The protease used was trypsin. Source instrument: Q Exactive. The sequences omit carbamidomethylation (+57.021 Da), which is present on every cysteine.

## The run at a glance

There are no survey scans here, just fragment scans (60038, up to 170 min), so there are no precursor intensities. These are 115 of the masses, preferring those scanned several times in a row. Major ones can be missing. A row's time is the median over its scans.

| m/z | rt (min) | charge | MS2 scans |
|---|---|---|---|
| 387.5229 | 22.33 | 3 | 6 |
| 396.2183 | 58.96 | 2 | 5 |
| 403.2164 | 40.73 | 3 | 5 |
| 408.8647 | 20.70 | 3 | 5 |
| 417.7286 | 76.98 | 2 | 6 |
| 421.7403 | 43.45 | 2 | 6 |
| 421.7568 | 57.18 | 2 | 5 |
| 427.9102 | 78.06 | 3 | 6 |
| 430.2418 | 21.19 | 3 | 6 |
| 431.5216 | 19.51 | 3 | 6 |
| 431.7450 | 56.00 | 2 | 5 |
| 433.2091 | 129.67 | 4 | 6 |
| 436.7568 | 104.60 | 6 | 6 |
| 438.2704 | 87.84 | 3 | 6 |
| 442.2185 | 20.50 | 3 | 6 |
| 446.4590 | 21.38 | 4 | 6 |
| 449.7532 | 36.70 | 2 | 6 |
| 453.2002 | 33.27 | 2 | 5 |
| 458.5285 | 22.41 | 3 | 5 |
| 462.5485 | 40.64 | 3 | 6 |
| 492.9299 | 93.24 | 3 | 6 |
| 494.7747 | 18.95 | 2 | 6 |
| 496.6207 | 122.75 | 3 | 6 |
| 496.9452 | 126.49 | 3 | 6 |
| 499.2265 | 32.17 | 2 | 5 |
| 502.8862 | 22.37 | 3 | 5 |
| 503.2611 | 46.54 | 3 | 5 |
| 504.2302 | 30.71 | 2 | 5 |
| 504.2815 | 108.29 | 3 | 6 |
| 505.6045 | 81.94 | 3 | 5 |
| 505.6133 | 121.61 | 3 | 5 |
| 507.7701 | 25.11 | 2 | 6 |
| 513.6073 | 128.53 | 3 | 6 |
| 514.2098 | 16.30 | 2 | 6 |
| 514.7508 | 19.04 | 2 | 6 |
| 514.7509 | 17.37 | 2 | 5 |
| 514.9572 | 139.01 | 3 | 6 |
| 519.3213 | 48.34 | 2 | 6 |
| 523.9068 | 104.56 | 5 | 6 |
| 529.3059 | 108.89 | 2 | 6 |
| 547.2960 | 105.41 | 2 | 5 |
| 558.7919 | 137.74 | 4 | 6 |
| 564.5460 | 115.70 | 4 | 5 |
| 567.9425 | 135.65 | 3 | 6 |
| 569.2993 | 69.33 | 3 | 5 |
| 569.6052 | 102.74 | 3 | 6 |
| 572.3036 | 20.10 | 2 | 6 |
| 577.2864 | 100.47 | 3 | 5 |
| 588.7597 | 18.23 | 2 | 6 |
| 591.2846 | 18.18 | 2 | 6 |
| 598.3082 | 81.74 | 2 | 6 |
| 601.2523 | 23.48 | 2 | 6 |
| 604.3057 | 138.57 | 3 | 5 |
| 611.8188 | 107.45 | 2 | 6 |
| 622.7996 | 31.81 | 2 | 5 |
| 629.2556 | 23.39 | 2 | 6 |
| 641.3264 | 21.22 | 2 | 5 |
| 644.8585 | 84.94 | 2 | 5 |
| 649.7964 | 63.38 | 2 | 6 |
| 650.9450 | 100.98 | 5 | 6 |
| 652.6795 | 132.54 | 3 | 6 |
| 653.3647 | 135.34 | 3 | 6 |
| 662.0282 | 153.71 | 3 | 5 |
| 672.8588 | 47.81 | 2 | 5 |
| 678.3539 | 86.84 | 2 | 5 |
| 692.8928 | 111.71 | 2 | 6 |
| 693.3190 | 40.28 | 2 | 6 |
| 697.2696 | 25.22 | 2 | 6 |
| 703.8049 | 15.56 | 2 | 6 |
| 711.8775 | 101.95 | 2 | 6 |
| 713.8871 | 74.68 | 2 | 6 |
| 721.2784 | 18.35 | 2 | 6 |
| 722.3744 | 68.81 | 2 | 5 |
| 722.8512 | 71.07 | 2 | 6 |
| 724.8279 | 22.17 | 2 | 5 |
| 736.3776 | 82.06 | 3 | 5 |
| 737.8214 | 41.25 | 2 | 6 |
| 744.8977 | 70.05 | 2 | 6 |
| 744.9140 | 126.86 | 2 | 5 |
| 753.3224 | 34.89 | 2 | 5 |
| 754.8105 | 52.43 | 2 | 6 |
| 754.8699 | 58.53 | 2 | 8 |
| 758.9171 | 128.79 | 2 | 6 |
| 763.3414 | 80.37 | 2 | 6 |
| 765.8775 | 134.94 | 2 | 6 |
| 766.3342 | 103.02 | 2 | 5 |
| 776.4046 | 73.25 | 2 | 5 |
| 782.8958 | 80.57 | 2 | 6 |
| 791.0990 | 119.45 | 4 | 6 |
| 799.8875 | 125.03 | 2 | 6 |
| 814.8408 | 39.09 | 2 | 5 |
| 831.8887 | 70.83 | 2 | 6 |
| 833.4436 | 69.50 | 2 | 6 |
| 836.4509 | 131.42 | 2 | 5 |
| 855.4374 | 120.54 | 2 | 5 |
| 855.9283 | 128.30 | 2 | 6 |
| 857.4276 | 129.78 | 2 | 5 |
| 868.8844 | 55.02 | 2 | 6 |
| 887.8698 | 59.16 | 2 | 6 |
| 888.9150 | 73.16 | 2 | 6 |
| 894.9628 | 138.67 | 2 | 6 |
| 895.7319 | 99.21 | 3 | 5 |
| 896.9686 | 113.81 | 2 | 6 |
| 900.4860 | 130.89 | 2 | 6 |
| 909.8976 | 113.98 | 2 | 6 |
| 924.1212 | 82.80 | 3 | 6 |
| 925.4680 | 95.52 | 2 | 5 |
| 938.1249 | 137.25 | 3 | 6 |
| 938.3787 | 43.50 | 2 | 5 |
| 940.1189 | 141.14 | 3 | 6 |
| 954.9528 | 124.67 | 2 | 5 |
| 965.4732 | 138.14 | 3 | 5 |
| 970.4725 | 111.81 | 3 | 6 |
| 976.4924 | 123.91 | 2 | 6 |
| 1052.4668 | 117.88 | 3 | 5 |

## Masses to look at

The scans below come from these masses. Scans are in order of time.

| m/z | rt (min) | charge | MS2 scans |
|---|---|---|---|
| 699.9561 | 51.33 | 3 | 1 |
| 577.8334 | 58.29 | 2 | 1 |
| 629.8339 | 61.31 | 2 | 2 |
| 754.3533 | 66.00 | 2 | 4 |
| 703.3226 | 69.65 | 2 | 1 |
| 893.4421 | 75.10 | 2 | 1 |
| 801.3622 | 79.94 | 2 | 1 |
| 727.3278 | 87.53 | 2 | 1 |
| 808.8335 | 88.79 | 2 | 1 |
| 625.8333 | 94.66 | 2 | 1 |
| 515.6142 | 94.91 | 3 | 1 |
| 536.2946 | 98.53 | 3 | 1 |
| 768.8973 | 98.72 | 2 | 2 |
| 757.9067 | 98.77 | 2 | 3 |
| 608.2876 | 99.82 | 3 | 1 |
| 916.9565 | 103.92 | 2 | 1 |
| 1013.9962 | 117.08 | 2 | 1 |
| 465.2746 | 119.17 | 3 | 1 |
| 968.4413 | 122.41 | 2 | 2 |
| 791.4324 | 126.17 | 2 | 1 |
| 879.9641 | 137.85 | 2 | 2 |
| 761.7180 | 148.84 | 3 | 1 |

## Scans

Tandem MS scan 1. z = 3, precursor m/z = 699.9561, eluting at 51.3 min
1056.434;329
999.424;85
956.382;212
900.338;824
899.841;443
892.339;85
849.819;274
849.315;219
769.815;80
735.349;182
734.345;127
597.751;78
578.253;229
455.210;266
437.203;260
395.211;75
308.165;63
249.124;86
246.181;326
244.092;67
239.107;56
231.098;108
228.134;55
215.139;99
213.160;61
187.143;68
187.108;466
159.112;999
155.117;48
Interpreted peaks: 900.34 y7; 999.42 y8 +V; 1056.43 y9 +G; 849.32 y14++; 899.84 y15++ +T; 956.38 y16++ +I; 187.11 b2 +SV; 159.11 a2; 187.14 internal-IT-CO; 213.16 internal-VI; 215.14 internal-IT; 849.82 y14++ M+1
Potential peptides: {"SVITCDNDHGVCANCYGR": 0.90}

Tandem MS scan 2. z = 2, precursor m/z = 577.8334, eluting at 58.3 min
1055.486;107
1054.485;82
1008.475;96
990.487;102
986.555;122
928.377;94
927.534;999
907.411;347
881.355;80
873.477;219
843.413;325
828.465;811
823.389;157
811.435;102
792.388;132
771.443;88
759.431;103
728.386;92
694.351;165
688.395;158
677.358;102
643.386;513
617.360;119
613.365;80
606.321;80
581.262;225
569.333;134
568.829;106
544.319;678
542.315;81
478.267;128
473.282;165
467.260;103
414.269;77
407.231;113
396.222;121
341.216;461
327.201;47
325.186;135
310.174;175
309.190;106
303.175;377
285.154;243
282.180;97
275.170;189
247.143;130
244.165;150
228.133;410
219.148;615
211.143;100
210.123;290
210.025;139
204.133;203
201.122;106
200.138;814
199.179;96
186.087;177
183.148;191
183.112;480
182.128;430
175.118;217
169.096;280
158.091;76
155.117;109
Interpreted peaks: 175.12 y1 +R; 473.28 y4 +ANI; 544.32 y5 +A; 643.39 y6 +V; 771.44 y7 +Q; 828.47 y8 +G; 927.53 y9 +V; 228.13 b2 +QV; 327.20 b3 +V; 158.09 y1-NH3; 811.44 y8-NH3; 210.12 b2-H2O; 309.19 b3-H2O; 310.17 b3-NH3; 200.14 a2; 568.83 p-H2O++; 186.09 internal-GQ; 285.15 internal-VGQ; 569.33 p-H2O++ M+1
Potential peptides: {"QVVGQVAANIR": 0.99}

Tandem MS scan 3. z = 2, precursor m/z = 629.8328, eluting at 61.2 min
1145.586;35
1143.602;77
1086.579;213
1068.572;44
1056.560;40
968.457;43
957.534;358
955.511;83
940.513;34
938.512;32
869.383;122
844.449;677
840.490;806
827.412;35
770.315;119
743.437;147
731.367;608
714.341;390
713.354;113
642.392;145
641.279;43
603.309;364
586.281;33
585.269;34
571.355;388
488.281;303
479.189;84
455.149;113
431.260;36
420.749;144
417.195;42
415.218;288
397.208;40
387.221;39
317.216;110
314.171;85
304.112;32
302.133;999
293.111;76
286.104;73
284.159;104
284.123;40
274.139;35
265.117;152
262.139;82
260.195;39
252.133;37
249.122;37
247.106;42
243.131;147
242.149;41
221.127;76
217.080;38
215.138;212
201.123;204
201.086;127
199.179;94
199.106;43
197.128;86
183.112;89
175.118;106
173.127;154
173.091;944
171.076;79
Interpreted peaks: 260.20 y2 +LK; 317.22 y3 +G; 431.26 y4 +N; 488.28 y5 +G; 603.31 y6 +D; 731.37 y7 +Q; 844.45 y8 +I; 957.53 y9 +L; 1086.58 y10 +E; 173.09 b2 +TA; 302.13 b3 +E; 415.22 b4 +L; 586.28 y6-NH3; 713.35 y7-H2O; 714.34 y7-NH3; 940.51 y9-NH3; 1068.57 y10-H2O; 284.12 b3-H2O; 397.21 b4-H2O; 274.14 a3; 387.22 a4; 201.09 internal-AE; 215.14 internal-EL-CO; 242.15 internal-IQ; 243.13 internal-EL; 314.17 internal-AEL
Potential peptides: {"TAELIQDGNGLK": 0.99}

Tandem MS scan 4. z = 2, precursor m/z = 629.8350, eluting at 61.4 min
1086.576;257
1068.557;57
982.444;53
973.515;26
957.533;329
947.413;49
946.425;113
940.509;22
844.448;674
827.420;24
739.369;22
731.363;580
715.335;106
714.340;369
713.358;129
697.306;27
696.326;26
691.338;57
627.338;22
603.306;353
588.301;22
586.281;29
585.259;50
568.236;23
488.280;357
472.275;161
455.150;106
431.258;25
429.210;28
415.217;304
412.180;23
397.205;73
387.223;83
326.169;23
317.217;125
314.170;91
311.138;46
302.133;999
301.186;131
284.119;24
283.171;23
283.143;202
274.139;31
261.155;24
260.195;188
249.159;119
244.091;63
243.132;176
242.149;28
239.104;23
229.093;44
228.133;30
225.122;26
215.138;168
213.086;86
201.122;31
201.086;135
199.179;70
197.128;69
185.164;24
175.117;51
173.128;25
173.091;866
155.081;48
Same precursor as scan 3 and at about the same time. The peaks in common include that scan's y3, y4, y5, y6, y7, y8, y9 and y10.
Interpreted peaks: 260.20 y2 +LK; 317.22 y3 +G; 431.26 y4 +N; 488.28 y5 +G; 603.31 y6 +D; 731.36 y7 +Q; 844.45 y8 +I; 957.53 y9 +L; 1086.58 y10 +E; 173.09 b2 +TA; 302.13 b3 +E; 415.22 b4 +L; 586.28 y6-NH3; 713.36 y7-H2O; 714.34 y7-NH3; 827.42 y8-NH3; 940.51 y9-NH3; 1068.56 y10-H2O; 155.08 b2-H2O; 284.12 b3-H2O; 397.21 b4-H2O; 982.44 b10-NH3; 274.14 a3; 387.22 a4; 201.09 internal-AE; 215.14 internal-EL-CO; 225.12 internal-EL-H2O; 229.09 internal-GNG; 242.15 internal-IQ; 243.13 internal-EL; 244.09 internal-QD; 314.17 internal-AEL
Potential peptides: {"TAELIQDGNGLK": 0.99}

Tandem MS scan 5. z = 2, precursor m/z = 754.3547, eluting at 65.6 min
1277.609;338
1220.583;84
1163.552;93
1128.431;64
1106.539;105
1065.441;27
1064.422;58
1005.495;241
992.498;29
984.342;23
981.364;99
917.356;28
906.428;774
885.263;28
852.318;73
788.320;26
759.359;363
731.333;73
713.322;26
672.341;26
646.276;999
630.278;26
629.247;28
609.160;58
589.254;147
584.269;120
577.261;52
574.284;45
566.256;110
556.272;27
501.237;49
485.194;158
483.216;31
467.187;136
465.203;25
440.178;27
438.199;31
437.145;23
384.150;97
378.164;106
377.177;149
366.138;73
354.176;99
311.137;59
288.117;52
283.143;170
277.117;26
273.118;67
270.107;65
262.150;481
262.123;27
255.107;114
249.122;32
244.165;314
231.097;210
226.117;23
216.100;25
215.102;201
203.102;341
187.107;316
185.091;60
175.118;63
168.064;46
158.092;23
Interpreted peaks: 175.12 y1 +R; 262.15 y2 +S; 377.18 y3 +D; 589.25 y5 +PD; 646.28 y6 +G; 759.36 y7 +I; 906.43 y8 +F; 1005.50 y9 +V; 1106.54 y10 +T; 1220.58 y12 +GG; 1277.61 y13 +G; 231.10 b2 +TE; 288.12 b3 +G; 158.09 y1-NH3; 629.25 y6-NH3; 270.11 b3-H2O; 384.15 b5-H2O; 485.19 b6-H2O; 584.27 b7-H2O; 731.33 b8-H2O; 203.10 a2; 273.12 internal-GGGT
Potential peptides: {"TEGGGTVFIGPDDSR": 0.99}

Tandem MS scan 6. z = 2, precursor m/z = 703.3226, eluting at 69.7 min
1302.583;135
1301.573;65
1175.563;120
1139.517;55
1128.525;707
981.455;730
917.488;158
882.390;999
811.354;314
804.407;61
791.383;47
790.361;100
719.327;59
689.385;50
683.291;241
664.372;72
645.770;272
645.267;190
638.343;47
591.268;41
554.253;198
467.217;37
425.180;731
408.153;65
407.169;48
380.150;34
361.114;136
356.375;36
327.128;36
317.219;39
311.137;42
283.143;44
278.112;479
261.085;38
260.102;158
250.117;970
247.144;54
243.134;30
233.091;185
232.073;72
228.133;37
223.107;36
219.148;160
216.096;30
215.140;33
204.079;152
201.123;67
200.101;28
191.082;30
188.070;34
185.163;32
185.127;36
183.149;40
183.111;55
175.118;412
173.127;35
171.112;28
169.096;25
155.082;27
Interpreted peaks: 175.12 y1 +R; 467.22 y3 +YE; 554.25 y4 +S; 683.29 y5 +E; 811.35 y6 +Q; 882.39 y7 +A; 981.46 y8 +V; 1128.53 y9 +F; 278.11 b2 +NY; 425.18 b3 +F; 260.10 b2-H2O; 261.09 b2-NH3; 407.17 b3-H2O; 408.15 b3-NH3; 250.12 a2; 171.11 internal-VA; 200.10 internal-AQ; 219.15 internal-FV-CO; 247.14 internal-FV; 283.14 internal-YF-CO; 311.14 internal-YF
Potential peptides: {"NYFVAQESYER": 0.99}

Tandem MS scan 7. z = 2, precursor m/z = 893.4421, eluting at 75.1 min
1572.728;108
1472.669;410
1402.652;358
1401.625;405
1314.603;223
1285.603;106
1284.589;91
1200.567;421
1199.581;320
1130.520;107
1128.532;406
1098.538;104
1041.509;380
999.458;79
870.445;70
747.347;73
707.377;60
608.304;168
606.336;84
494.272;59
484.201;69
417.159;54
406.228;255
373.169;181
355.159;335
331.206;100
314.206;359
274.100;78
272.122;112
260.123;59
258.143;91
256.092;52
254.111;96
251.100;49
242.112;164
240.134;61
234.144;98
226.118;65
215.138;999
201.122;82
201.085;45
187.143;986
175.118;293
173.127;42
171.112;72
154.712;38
Interpreted peaks: 175.12 y1 +R; 331.21 y3 +GV; 494.27 y4 +Y; 608.30 y5 +N; 707.38 y6 +V; 870.45 y7 +Y; 1041.51 y9 +GN; 1128.53 y10 +S; 1199.58 y11 +A; 1314.60 y12 +D; 1401.63 y13 +S; 1472.67 y14 +A; 215.14 b2 +TI; 314.21 b3 +V; 187.14 a2; 171.11 internal-VA; 240.13 internal-VAS-H2O; 256.09 internal-ASD-H2O; 258.14 internal-VAS; 274.10 internal-ASD; 373.17 internal-VASD
Potential peptides: {"TIVASDASGNYVNYGVR": 0.99}

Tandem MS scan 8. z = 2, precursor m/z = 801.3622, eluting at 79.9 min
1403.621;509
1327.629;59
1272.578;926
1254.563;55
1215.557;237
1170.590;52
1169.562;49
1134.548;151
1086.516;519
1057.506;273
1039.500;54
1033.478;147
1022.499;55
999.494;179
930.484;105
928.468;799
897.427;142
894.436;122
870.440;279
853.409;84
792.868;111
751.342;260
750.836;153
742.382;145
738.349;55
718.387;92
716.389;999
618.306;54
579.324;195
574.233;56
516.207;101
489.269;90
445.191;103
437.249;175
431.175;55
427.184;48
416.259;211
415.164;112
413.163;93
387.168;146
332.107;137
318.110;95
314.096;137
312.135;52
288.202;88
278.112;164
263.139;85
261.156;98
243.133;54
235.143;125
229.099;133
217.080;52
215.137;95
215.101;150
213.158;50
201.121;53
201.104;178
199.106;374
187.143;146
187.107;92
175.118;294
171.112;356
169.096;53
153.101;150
Interpreted peaks: 175.12 y1 +R; 288.20 y2 +L; 416.26 y4 +GA; 579.32 y5 +Y; 742.38 y6 +Y; 870.44 y7 +Q; 1086.52 y9 +SE; 1215.56 y10 +E; 1272.58 y11 +G; 1403.62 y12 +M; 750.84 y13++ +P; 199.11 b2 +TP; 387.17 b4 +MG; 516.21 b5 +E; 853.41 y7-NH3; 1254.56 y11-H2O; 312.14 b3-H2O; 171.11 a2; 201.10 internal-PM-CO; 217.08 internal-ES; 229.10 internal-PM; 318.11 internal-MGE; 415.16 internal-PMGE; 751.34 y13++ M+1
Potential peptides: {"TPMGESEQYYGALR": 0.90}

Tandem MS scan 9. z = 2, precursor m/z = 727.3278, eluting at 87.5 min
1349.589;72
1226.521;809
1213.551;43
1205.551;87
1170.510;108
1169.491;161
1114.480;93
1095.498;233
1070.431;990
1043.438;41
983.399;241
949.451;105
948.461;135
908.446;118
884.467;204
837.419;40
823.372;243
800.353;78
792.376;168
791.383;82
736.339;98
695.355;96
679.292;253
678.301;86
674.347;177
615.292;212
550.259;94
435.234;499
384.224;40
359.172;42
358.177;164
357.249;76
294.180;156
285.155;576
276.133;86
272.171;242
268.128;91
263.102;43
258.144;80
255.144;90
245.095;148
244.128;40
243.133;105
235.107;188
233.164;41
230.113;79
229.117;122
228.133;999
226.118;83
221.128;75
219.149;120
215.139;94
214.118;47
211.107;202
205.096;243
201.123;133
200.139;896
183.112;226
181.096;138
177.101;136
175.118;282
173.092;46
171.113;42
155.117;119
Interpreted peaks: 175.12 y1 +R; 272.17 y2 +P; 435.23 y3 +Y; 550.26 y4 +D; 736.34 y5 +W; 823.37 y6 +S; 983.40 y7 +C; 1070.43 y8 +S; 1169.49 y9 +V; 1226.52 y10 +G; 228.13 b2 +NL; 285.16 b3 +G; 384.22 b4 +V; 255.14 y2-NH3; 211.11 b2-NH3; 268.13 b3-NH3; 200.14 a2; 171.11 internal-LG; 226.12 internal-GVS-H2O; 244.13 internal-GVS
Potential peptides: {"NLGVSCSWDYPR": 0.99}

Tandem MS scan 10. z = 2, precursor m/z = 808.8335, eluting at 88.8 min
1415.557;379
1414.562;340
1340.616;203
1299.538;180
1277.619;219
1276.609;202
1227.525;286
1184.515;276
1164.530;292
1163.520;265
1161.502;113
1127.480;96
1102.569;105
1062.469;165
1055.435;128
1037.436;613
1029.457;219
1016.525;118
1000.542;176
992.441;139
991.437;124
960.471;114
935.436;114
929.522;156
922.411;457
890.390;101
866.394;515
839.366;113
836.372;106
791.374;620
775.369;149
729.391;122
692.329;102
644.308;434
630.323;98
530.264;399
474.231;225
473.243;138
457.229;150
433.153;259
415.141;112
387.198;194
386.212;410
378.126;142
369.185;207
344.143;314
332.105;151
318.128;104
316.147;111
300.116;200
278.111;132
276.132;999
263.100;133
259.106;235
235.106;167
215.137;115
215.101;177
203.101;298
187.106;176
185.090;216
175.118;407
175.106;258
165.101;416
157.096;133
Interpreted peaks: 175.12 y1 +R; 386.21 y3 +PN; 473.24 y4 +S; 530.26 y5 +G; 644.31 y6 +N; 791.37 y7 +F; 922.41 y8 +M; 1037.44 y9 +D; 1184.52 y10 +F; 1299.54 y11 +D; 1414.56 y12 +D; 203.10 b2 +TT; 318.13 b3 +D; 433.15 b4 +D; 369.19 y3-NH3; 185.09 b2-H2O; 300.12 b3-H2O; 415.14 b4-H2O; 175.11 a2; 235.11 internal-DF-CO; 263.10 internal-DF; 332.11 internal-TDD; 378.13 internal-DDF; 1415.56 y12 M+1
Potential peptides: {"TTDDFDMFNGSPNR": 0.99}

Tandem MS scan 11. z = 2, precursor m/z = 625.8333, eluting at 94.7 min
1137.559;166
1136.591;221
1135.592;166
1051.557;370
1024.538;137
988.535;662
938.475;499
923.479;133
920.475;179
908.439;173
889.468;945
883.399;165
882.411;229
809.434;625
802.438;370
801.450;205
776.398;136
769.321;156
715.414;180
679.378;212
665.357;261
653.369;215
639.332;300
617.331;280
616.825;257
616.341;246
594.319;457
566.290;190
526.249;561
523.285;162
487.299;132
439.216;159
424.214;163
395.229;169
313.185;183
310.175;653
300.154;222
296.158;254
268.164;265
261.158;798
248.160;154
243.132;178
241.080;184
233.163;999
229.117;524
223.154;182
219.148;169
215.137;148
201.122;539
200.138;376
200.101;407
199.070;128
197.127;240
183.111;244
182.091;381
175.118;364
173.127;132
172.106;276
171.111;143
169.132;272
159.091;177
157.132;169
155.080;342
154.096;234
Interpreted peaks: 248.16 y2 +TK; 395.23 y3 +F; 523.29 y5 +GA; 594.32 y6 +A; 665.36 y7 +A; 908.44 y9 +DQ; 229.12 b2 +ID; 776.40 y8-NH3; 439.22 b4-H2O; 201.12 a2
Potential peptides: {"IDLDQAAGAFTK with an M+1 precursor": 0.85}

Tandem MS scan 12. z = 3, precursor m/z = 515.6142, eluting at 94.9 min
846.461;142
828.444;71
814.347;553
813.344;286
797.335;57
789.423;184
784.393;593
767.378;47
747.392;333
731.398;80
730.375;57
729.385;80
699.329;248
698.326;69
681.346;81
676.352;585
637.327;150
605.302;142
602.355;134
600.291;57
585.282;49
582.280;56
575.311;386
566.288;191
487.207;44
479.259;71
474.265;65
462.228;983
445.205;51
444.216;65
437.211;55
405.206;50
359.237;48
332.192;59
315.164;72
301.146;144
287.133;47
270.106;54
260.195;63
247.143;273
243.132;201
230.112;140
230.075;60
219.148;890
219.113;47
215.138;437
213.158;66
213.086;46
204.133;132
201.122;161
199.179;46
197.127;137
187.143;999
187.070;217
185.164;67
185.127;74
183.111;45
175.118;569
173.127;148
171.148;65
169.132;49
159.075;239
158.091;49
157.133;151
Interpreted peaks: 175.12 y1 +R; 405.21 y3 +TE; 462.23 y4 +G; 575.31 y5 +L; 676.35 y6 +T; 747.39 y7 +A; 846.46 y8 +V; 187.07 b2 +GE; 487.21 b5 +TQA; 600.29 b6 +L; 158.09 y1-NH3; 287.13 y2-NH3; 444.22 y4-H2O; 445.21 y4-NH3; 729.39 y7-H2O; 730.38 y7-NH3; 828.44 y8-H2O; 270.11 b3-H2O; 582.28 b6-H2O; 681.35 b7-H2O; 159.08 a2; 301.15 internal-TQA
Potential peptides: {"GETQALVVATLGTER": 0.99}

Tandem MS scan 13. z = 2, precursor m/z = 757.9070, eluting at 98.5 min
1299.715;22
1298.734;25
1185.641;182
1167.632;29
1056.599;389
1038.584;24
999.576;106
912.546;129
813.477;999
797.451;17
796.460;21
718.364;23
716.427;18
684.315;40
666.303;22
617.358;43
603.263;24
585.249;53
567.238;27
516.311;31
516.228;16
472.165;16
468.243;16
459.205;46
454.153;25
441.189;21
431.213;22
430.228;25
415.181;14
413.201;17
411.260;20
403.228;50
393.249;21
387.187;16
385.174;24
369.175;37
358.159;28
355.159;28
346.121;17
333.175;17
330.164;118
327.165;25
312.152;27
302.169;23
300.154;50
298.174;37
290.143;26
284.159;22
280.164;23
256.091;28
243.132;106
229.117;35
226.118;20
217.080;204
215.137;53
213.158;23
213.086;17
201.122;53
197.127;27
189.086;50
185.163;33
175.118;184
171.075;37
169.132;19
Interpreted peaks: 175.12 y1 +R; 290.14 y2 +D; 403.23 y3 +I; 516.31 y4 +I; 617.36 y5 +T; 716.43 y6 +V; 813.48 y7 +P; 912.55 y8 +V; 999.58 y9 +S; 1056.60 y10 +G; 1185.64 y11 +E; 1298.73 y12 +L; 217.08 b2 +TD; 330.16 b3 +L; 459.21 b4 +E; 516.23 b5 +G; 603.26 b6 +S; 1038.58 y10-H2O; 1167.63 y11-H2O; 312.15 b3-H2O; 585.25 b6-H2O; 684.32 b7-H2O; 189.09 a2; 302.17 a3; 431.21 a4; 169.13 internal-VP-CO; 197.13 internal-VP; 201.12 internal-VT; 215.14 internal-TI; 229.12 internal-DL; 243.13 internal-LE; 280.16 internal-PVT-H2O; 284.16 internal-SVP; 298.17 internal-PVT; 300.15 internal-LEG; 358.16 internal-DLE; 387.19 internal-LEGS; 411.26 internal-PVTI; 415.18 internal-DLEG
Potential peptides: {"TDLEGSVPVTIIDR": 0.99}

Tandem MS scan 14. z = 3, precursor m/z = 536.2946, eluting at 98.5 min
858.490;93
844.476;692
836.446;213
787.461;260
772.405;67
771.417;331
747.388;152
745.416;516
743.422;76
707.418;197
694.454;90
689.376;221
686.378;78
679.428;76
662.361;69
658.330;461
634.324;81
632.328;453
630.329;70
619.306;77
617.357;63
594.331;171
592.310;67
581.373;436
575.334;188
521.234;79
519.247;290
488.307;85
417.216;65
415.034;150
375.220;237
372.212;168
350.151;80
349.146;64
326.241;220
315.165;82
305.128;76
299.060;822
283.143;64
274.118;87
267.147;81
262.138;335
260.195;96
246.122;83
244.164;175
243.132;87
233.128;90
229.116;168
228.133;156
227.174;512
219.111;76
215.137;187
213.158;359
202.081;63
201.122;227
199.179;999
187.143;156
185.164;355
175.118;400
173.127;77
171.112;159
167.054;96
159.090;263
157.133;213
Interpreted peaks: 262.14 y2 +DK; 375.22 y3 +I; 488.31 y4 +I; 575.33 y5 +S; 689.38 y6 +N; 836.45 y7 +F; 747.39 y13++; 658.33 b6; 771.42 b7 +I; 594.33 b6-CH4SO; 707.42 b7-CH4SO; 233.13 a2; 743.42 a7
Potential peptides: {"IM[Oxidation]RPSGIFNSIIDK": 0.65, "IMRP[Oxidation]SGIFNSIIDK": 0.10}

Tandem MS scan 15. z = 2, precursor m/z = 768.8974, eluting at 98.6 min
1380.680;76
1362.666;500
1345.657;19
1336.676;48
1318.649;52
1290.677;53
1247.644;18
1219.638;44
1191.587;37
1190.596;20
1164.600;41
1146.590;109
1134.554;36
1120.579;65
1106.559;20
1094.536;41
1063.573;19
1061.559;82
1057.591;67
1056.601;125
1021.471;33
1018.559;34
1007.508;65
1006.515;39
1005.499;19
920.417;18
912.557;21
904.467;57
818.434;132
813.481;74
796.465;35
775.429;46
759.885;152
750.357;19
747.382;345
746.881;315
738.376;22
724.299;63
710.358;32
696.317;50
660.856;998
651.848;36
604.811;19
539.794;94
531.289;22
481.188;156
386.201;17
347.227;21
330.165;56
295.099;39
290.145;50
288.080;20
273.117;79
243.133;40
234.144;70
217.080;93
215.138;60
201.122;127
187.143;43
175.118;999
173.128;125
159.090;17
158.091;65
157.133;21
Against scan 13, the neutral mass is about 21.98 Da heavier. Recurring here: scan 13's b2, b3, y1, y2, y7, y8 and y10. Shifted by that mass: scan 13's b4 to 481.19.
Interpreted peaks: 175.12 y1 +R; 290.15 y2 +D; 813.48 y7; 912.56 y8 +V; 1056.60 y10 +GS; 660.86 y12++ +LE[Cation:Na]; 217.08 b2 +TD; 330.17 b3 +L; 481.19 b4 +E[Cation:Na]; 724.30 b7 +GSV; 920.42 b9 +PV; 1021.47 b10 +T; 1134.55 b11 +I; 1247.64 b12 +I; 1362.67 b13 +D; 158.09 y1-NH3; 273.12 y2-NH3; 386.20 y3-NH3; 1190.60 y11-NH3; 651.85 y12-H2O++; 696.32 a7; 1106.56 a11; 759.89 p-H2O++; 173.13 internal-VT-CO; 187.14 internal-TI-CO; 201.12 internal-VT; 215.14 internal-TI
Potential peptides: {"TDLEGSVPVTIIDR with a sodium ion in place of a proton (+21.982 Da); the site is not settled": 0.90}

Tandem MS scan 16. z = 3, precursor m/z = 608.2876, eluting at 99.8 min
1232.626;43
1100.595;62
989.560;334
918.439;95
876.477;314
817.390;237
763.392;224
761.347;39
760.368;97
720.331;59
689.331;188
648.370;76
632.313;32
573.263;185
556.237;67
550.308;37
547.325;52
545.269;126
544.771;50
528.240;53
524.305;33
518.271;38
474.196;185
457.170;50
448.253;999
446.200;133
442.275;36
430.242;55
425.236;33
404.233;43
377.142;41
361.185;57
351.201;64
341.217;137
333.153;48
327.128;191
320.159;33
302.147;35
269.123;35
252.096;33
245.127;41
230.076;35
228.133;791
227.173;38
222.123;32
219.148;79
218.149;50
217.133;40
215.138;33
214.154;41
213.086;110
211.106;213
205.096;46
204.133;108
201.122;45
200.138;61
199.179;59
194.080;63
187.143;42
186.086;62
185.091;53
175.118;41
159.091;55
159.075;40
Interpreted peaks: 218.15 y2 +AK; 518.27 y4 +NW; 632.31 y5 +N; 689.33 y6 +G; 760.37 y7 +A; 817.39 y8 +G; 918.44 y9 +T; 213.09 b2 +PD; 327.13 b3 +N; 474.20 b4 +F; 573.26 b5 +V; 720.33 b6 +F; 200.14 y2-H2O; 201.12 y2-NH3; 457.17 b4-NH3; 556.24 b5-NH3; 185.09 a2; 446.20 a4; 545.27 a5; 186.09 internal-GAG; 333.15 internal-FGQ; 361.19 internal-NFV; 377.14 internal-DNF; 159.09 Imm-W
Potential peptides: {"PDNFVFGQTGAGNNWAK": 0.99}

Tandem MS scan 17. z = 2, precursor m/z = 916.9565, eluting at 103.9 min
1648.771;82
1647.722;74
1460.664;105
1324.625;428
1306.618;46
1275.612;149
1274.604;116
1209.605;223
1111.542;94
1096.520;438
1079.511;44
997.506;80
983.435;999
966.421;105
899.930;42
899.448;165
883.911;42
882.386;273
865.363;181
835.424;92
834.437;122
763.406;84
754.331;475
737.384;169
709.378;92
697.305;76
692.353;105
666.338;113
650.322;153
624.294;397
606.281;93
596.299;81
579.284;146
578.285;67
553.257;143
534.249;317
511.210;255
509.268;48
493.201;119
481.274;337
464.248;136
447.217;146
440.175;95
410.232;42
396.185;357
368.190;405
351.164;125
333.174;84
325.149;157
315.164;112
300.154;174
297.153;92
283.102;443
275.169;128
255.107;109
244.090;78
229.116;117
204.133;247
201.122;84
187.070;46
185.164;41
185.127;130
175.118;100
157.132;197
Interpreted peaks: 204.13 y2 +GK; 333.17 y3 +E; 447.22 y4 +N; 534.25 y5 +S; 697.31 y6 +Y; 754.33 y7 +G; 882.39 y8 +Q; 983.44 y9 +T; 1096.52 y10 +I; 1209.61 y11 +L; 1324.63 y12 +D; 1648.77 y16; 185.13 b2 +LA; 396.19 b5 +N[Ammonia-loss]GG; 509.27 b6 +I; 624.29 b7 +D; 737.38 b8 +L; 315.16 y3-H2O; 865.36 y8-NH3; 596.30 y11-H2O++; 1306.62 y12-H2O; 606.28 b7-H2O; 157.13 a2; 368.19 a5; 481.27 a6; 187.07 internal-EG; 201.12 internal-ID-CO; 229.12 internal-ID; 244.09 internal-NE; 283.10 internal-AN[Ammonia-loss]GG; 325.15 internal-N[Ammonia-loss]GGI
Potential peptides: {"LAN[Ammonia-loss]GGIDLITQGYSNEGK": 0.70}

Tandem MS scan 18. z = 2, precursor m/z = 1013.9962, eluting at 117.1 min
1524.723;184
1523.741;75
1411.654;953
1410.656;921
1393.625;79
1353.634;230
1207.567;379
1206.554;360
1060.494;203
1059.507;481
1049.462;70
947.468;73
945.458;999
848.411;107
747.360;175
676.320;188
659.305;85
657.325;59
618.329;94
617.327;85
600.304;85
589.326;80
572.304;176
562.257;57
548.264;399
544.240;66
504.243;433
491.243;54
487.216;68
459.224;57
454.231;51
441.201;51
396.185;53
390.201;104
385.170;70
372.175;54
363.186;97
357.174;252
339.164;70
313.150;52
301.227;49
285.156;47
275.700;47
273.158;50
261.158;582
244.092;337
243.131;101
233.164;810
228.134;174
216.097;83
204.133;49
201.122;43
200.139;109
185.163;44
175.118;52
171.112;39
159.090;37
Interpreted peaks: 363.19 y3 +SEK; 491.24 y4 +Q; 548.26 y5 +G; 676.32 y6 +Q; 747.36 y7 +A; 848.41 y8 +T; 945.46 y9 +P; 1059.51 y10 +N; 1353.63 y12 +FF; 1410.66 y13 +G; 1523.74 y14 +I; 261.16 b2 +FI; 390.20 b3 +E; 504.24 b4 +N; 617.33 b5 +I; 1393.63 y13-NH3; 487.22 b4-NH3; 600.30 b5-NH3; 657.33 b6-NH3; 233.16 a2; 171.11 internal-IG; 200.14 internal-NI-CO; 216.10 internal-QS; 228.13 internal-NI; 243.13 internal-IE; 244.09 internal-EN; 285.16 internal-NIG; 313.15 internal-NPT; 339.16 internal-IEN-H2O; 357.17 internal-IEN; 1411.65 y13 M+1
Potential peptides: {"FIENIGFFNPTAQGQSEK": 0.99}

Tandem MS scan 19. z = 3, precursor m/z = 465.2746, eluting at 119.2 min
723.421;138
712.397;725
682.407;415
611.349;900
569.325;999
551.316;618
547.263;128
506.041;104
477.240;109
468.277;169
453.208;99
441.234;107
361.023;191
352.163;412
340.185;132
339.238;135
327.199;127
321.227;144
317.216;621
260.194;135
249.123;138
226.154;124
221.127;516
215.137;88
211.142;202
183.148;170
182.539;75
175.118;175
Interpreted peaks: 260.19 y2 +IK; 317.22 y3 +G; 611.35 y5 +FF; 712.40 y6 +T; 226.15 b2 +KP; 339.24 b3 +L; 468.28 b4 +E; 569.33 b5 +T; 682.41 b6 +L; 321.23 b3-H2O; 551.32 b5-H2O; 183.15 internal-PL-CO; 211.14 internal-PL; 215.14 internal-TL; 221.13 internal-TF-CO; 249.12 internal-TF; 340.19 internal-PLE; 352.16 internal-FFG; 441.23 internal-PLET; 453.21 internal-TFFG
Potential peptides: {"KPLETLTFFGIK": 0.99}

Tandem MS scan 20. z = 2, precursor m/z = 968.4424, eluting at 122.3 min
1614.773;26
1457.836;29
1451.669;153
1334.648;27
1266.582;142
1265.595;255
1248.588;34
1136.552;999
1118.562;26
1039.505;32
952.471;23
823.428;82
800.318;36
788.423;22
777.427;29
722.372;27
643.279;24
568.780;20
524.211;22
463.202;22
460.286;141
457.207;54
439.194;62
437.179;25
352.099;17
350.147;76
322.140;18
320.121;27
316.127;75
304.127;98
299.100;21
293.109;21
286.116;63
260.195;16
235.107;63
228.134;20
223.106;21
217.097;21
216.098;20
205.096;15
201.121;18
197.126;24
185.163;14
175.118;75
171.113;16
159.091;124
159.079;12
Interpreted peaks: 175.12 y1 +R; 460.29 y4 +ATL; 722.37 y6 +FD; 823.43 y7 +T; 952.47 y8 +E; 1039.51 y9 +S; 1136.55 y10 +P; 568.78 y10++; 1265.60 y11 +E; 1451.67 y12 +W; 235.11 b2 +FS; 322.14 b3 +S; 800.32 b6 +YWE; 217.10 b2-H2O; 304.13 b3-H2O; 316.13 internal-WE; 350.15 internal-YW; 437.18 internal-SYW; 524.21 internal-SSYW; 159.09 Imm-W
Potential peptides: {"FSSYWEPSETFDATLR": 0.99}

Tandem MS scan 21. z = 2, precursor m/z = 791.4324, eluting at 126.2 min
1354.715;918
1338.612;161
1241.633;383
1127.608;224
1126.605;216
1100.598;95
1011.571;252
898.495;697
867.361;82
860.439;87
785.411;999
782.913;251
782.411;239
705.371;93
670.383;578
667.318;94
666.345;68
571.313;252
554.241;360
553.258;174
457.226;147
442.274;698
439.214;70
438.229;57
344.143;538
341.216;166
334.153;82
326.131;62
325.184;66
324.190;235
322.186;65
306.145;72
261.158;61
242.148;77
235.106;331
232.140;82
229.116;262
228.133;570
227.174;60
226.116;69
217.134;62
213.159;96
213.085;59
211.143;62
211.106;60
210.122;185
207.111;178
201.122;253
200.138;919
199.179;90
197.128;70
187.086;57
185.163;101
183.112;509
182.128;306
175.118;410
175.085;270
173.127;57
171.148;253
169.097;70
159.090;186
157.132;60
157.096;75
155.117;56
Interpreted peaks: 175.12 y1 +R; 232.14 y2 +G; 442.27 y4 +PL; 571.31 y5 +E; 670.38 y6 +V; 785.41 y7 +D; 898.50 y8 +I; 1011.57 y9 +L; 1126.61 y10 +D; 1241.63 y11 +D; 1354.72 y12 +L; 228.13 b2 +QV; 341.22 b3 +L; 210.12 b2-H2O; 211.11 b2-NH3; 324.19 b3-NH3; 438.23 b4-H2O; 439.21 b4-NH3; 553.26 b5-H2O; 554.24 b5-NH3; 666.35 b6-H2O; 667.32 b6-NH3; 200.14 a2; 782.41 p-H2O++; 782.91 p-NH3++; 185.16 internal-VL-CO; 199.18 internal-LI-CO; 201.12 internal-LD-CO; 211.14 internal-PL; 213.16 internal-VL; 227.17 internal-LI; 229.12 internal-LD; 344.14 internal-LDD; 457.23 internal-LDDL; 1127.61 y10 M+1
Potential peptides: {"QVLDDLIDVEPLGR": 0.90}

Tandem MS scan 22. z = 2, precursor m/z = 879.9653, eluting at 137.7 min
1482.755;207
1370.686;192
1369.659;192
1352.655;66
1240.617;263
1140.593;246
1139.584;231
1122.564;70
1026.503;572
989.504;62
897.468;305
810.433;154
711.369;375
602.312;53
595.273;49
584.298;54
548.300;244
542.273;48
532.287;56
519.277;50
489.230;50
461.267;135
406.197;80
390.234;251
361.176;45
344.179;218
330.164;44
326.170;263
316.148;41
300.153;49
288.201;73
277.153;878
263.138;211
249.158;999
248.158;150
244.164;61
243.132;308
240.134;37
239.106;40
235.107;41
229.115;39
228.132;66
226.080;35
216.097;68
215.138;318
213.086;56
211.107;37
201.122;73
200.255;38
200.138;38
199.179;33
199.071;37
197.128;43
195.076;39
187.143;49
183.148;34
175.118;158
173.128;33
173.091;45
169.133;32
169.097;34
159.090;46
Interpreted peaks: 248.16 y2 +TK; 461.27 y4 +NV; 548.30 y5 +S; 711.37 y6 +Y; 810.43 y7 +V; 897.47 y8 +S; 1026.50 y9 +E; 1139.58 y10 +L; 1240.62 y11 +T; 1369.66 y12 +E; 1482.76 y13 +L; 277.15 b2 +LY; 390.23 b3 +L; 519.28 b4 +E; 1122.56 y10-NH3; 1352.66 y12-NH3; 602.31 b5-H2O; 249.16 a2; 173.13 internal-VT-CO; 187.14 internal-TL-CO; 197.13 internal-TL-H2O; 201.12 internal-VT; 215.14 internal-TL; 243.13 internal-LE; 263.14 internal-VY; 316.15 internal-ESV; 326.17 internal-LET-H2O; 330.16 internal-LES; 344.18 internal-LET; 406.20 internal-YLE; 1140.59 y10 M+1
Potential peptides: {"LYLETLESVYSNVTK": 0.99}

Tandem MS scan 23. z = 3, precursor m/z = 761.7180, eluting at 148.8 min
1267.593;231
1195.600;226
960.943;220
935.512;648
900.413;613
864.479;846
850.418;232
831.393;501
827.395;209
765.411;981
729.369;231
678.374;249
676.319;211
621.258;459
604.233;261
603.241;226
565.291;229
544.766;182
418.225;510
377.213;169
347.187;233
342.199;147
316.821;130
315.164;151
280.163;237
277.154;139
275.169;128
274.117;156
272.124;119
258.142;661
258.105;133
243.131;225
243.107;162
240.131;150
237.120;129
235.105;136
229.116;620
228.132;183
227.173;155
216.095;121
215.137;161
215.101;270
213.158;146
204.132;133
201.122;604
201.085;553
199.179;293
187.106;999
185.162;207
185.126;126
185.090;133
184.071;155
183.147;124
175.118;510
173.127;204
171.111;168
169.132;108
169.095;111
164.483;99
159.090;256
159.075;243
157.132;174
Interpreted peaks: 347.19 y3 +AEK; 418.23 y4 +A; 565.29 y5 +F; 678.37 y6 +L; 765.41 y7 +S; 864.48 y8 +V; 935.51 y9 +A; 1195.60 y11 +EM; 243.11 b2 +QN; 621.26 b5 +QYS; 831.39 b7 +PL; 258.14 y2-H2O; 603.24 b5-H2O; 604.23 b5-NH3; 900.41 b8-H2O; 272.12 internal-AAE
Potential peptides: {"QNQYSPLSVAEMAVSLFAAEK": 0.99}

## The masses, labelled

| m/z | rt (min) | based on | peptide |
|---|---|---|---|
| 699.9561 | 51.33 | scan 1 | SVITCDNDHGVCANCYGR |
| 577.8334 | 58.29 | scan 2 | QVVGQVAANIR |
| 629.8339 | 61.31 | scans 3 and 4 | TAELIQDGNGLK |
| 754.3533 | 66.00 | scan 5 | TEGGGTVFIGPDDSR |
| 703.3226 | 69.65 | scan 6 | NYFVAQESYER |
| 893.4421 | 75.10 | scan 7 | TIVASDASGNYVNYGVR |
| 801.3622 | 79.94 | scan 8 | TPMGESEQYYGALR |
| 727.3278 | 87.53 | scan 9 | NLGVSCSWDYPR |
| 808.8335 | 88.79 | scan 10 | TTDDFDMFNGSPNR |
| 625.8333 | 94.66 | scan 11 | IDLDQAAGAFTK with an M+1 precursor |
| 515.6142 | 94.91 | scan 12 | GETQALVVATLGTER |
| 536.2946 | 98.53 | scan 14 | IM[Oxidation]RPSGIFNSIIDK (uncertain) |
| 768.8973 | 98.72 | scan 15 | TDLEGSVPVTIIDR plus a sodium ion in place of a proton (+21.982 Da), site not determined |
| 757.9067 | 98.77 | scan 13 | TDLEGSVPVTIIDR |
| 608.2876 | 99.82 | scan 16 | PDNFVFGQTGAGNNWAK |
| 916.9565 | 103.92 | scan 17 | LAN[Ammonia-loss]GGIDLITQGYSNEGK (uncertain) |
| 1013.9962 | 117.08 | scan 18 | FIENIGFFNPTAQGQSEK |
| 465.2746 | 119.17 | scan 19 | KPLETLTFFGIK |
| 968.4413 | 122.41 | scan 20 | FSSYWEPSETFDATLR |
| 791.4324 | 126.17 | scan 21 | QVLDDLIDVEPLGR |
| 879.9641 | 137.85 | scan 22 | LYLETLESVYSNVTK |
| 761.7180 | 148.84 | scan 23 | QNQYSPLSVAEMAVSLFAAEK |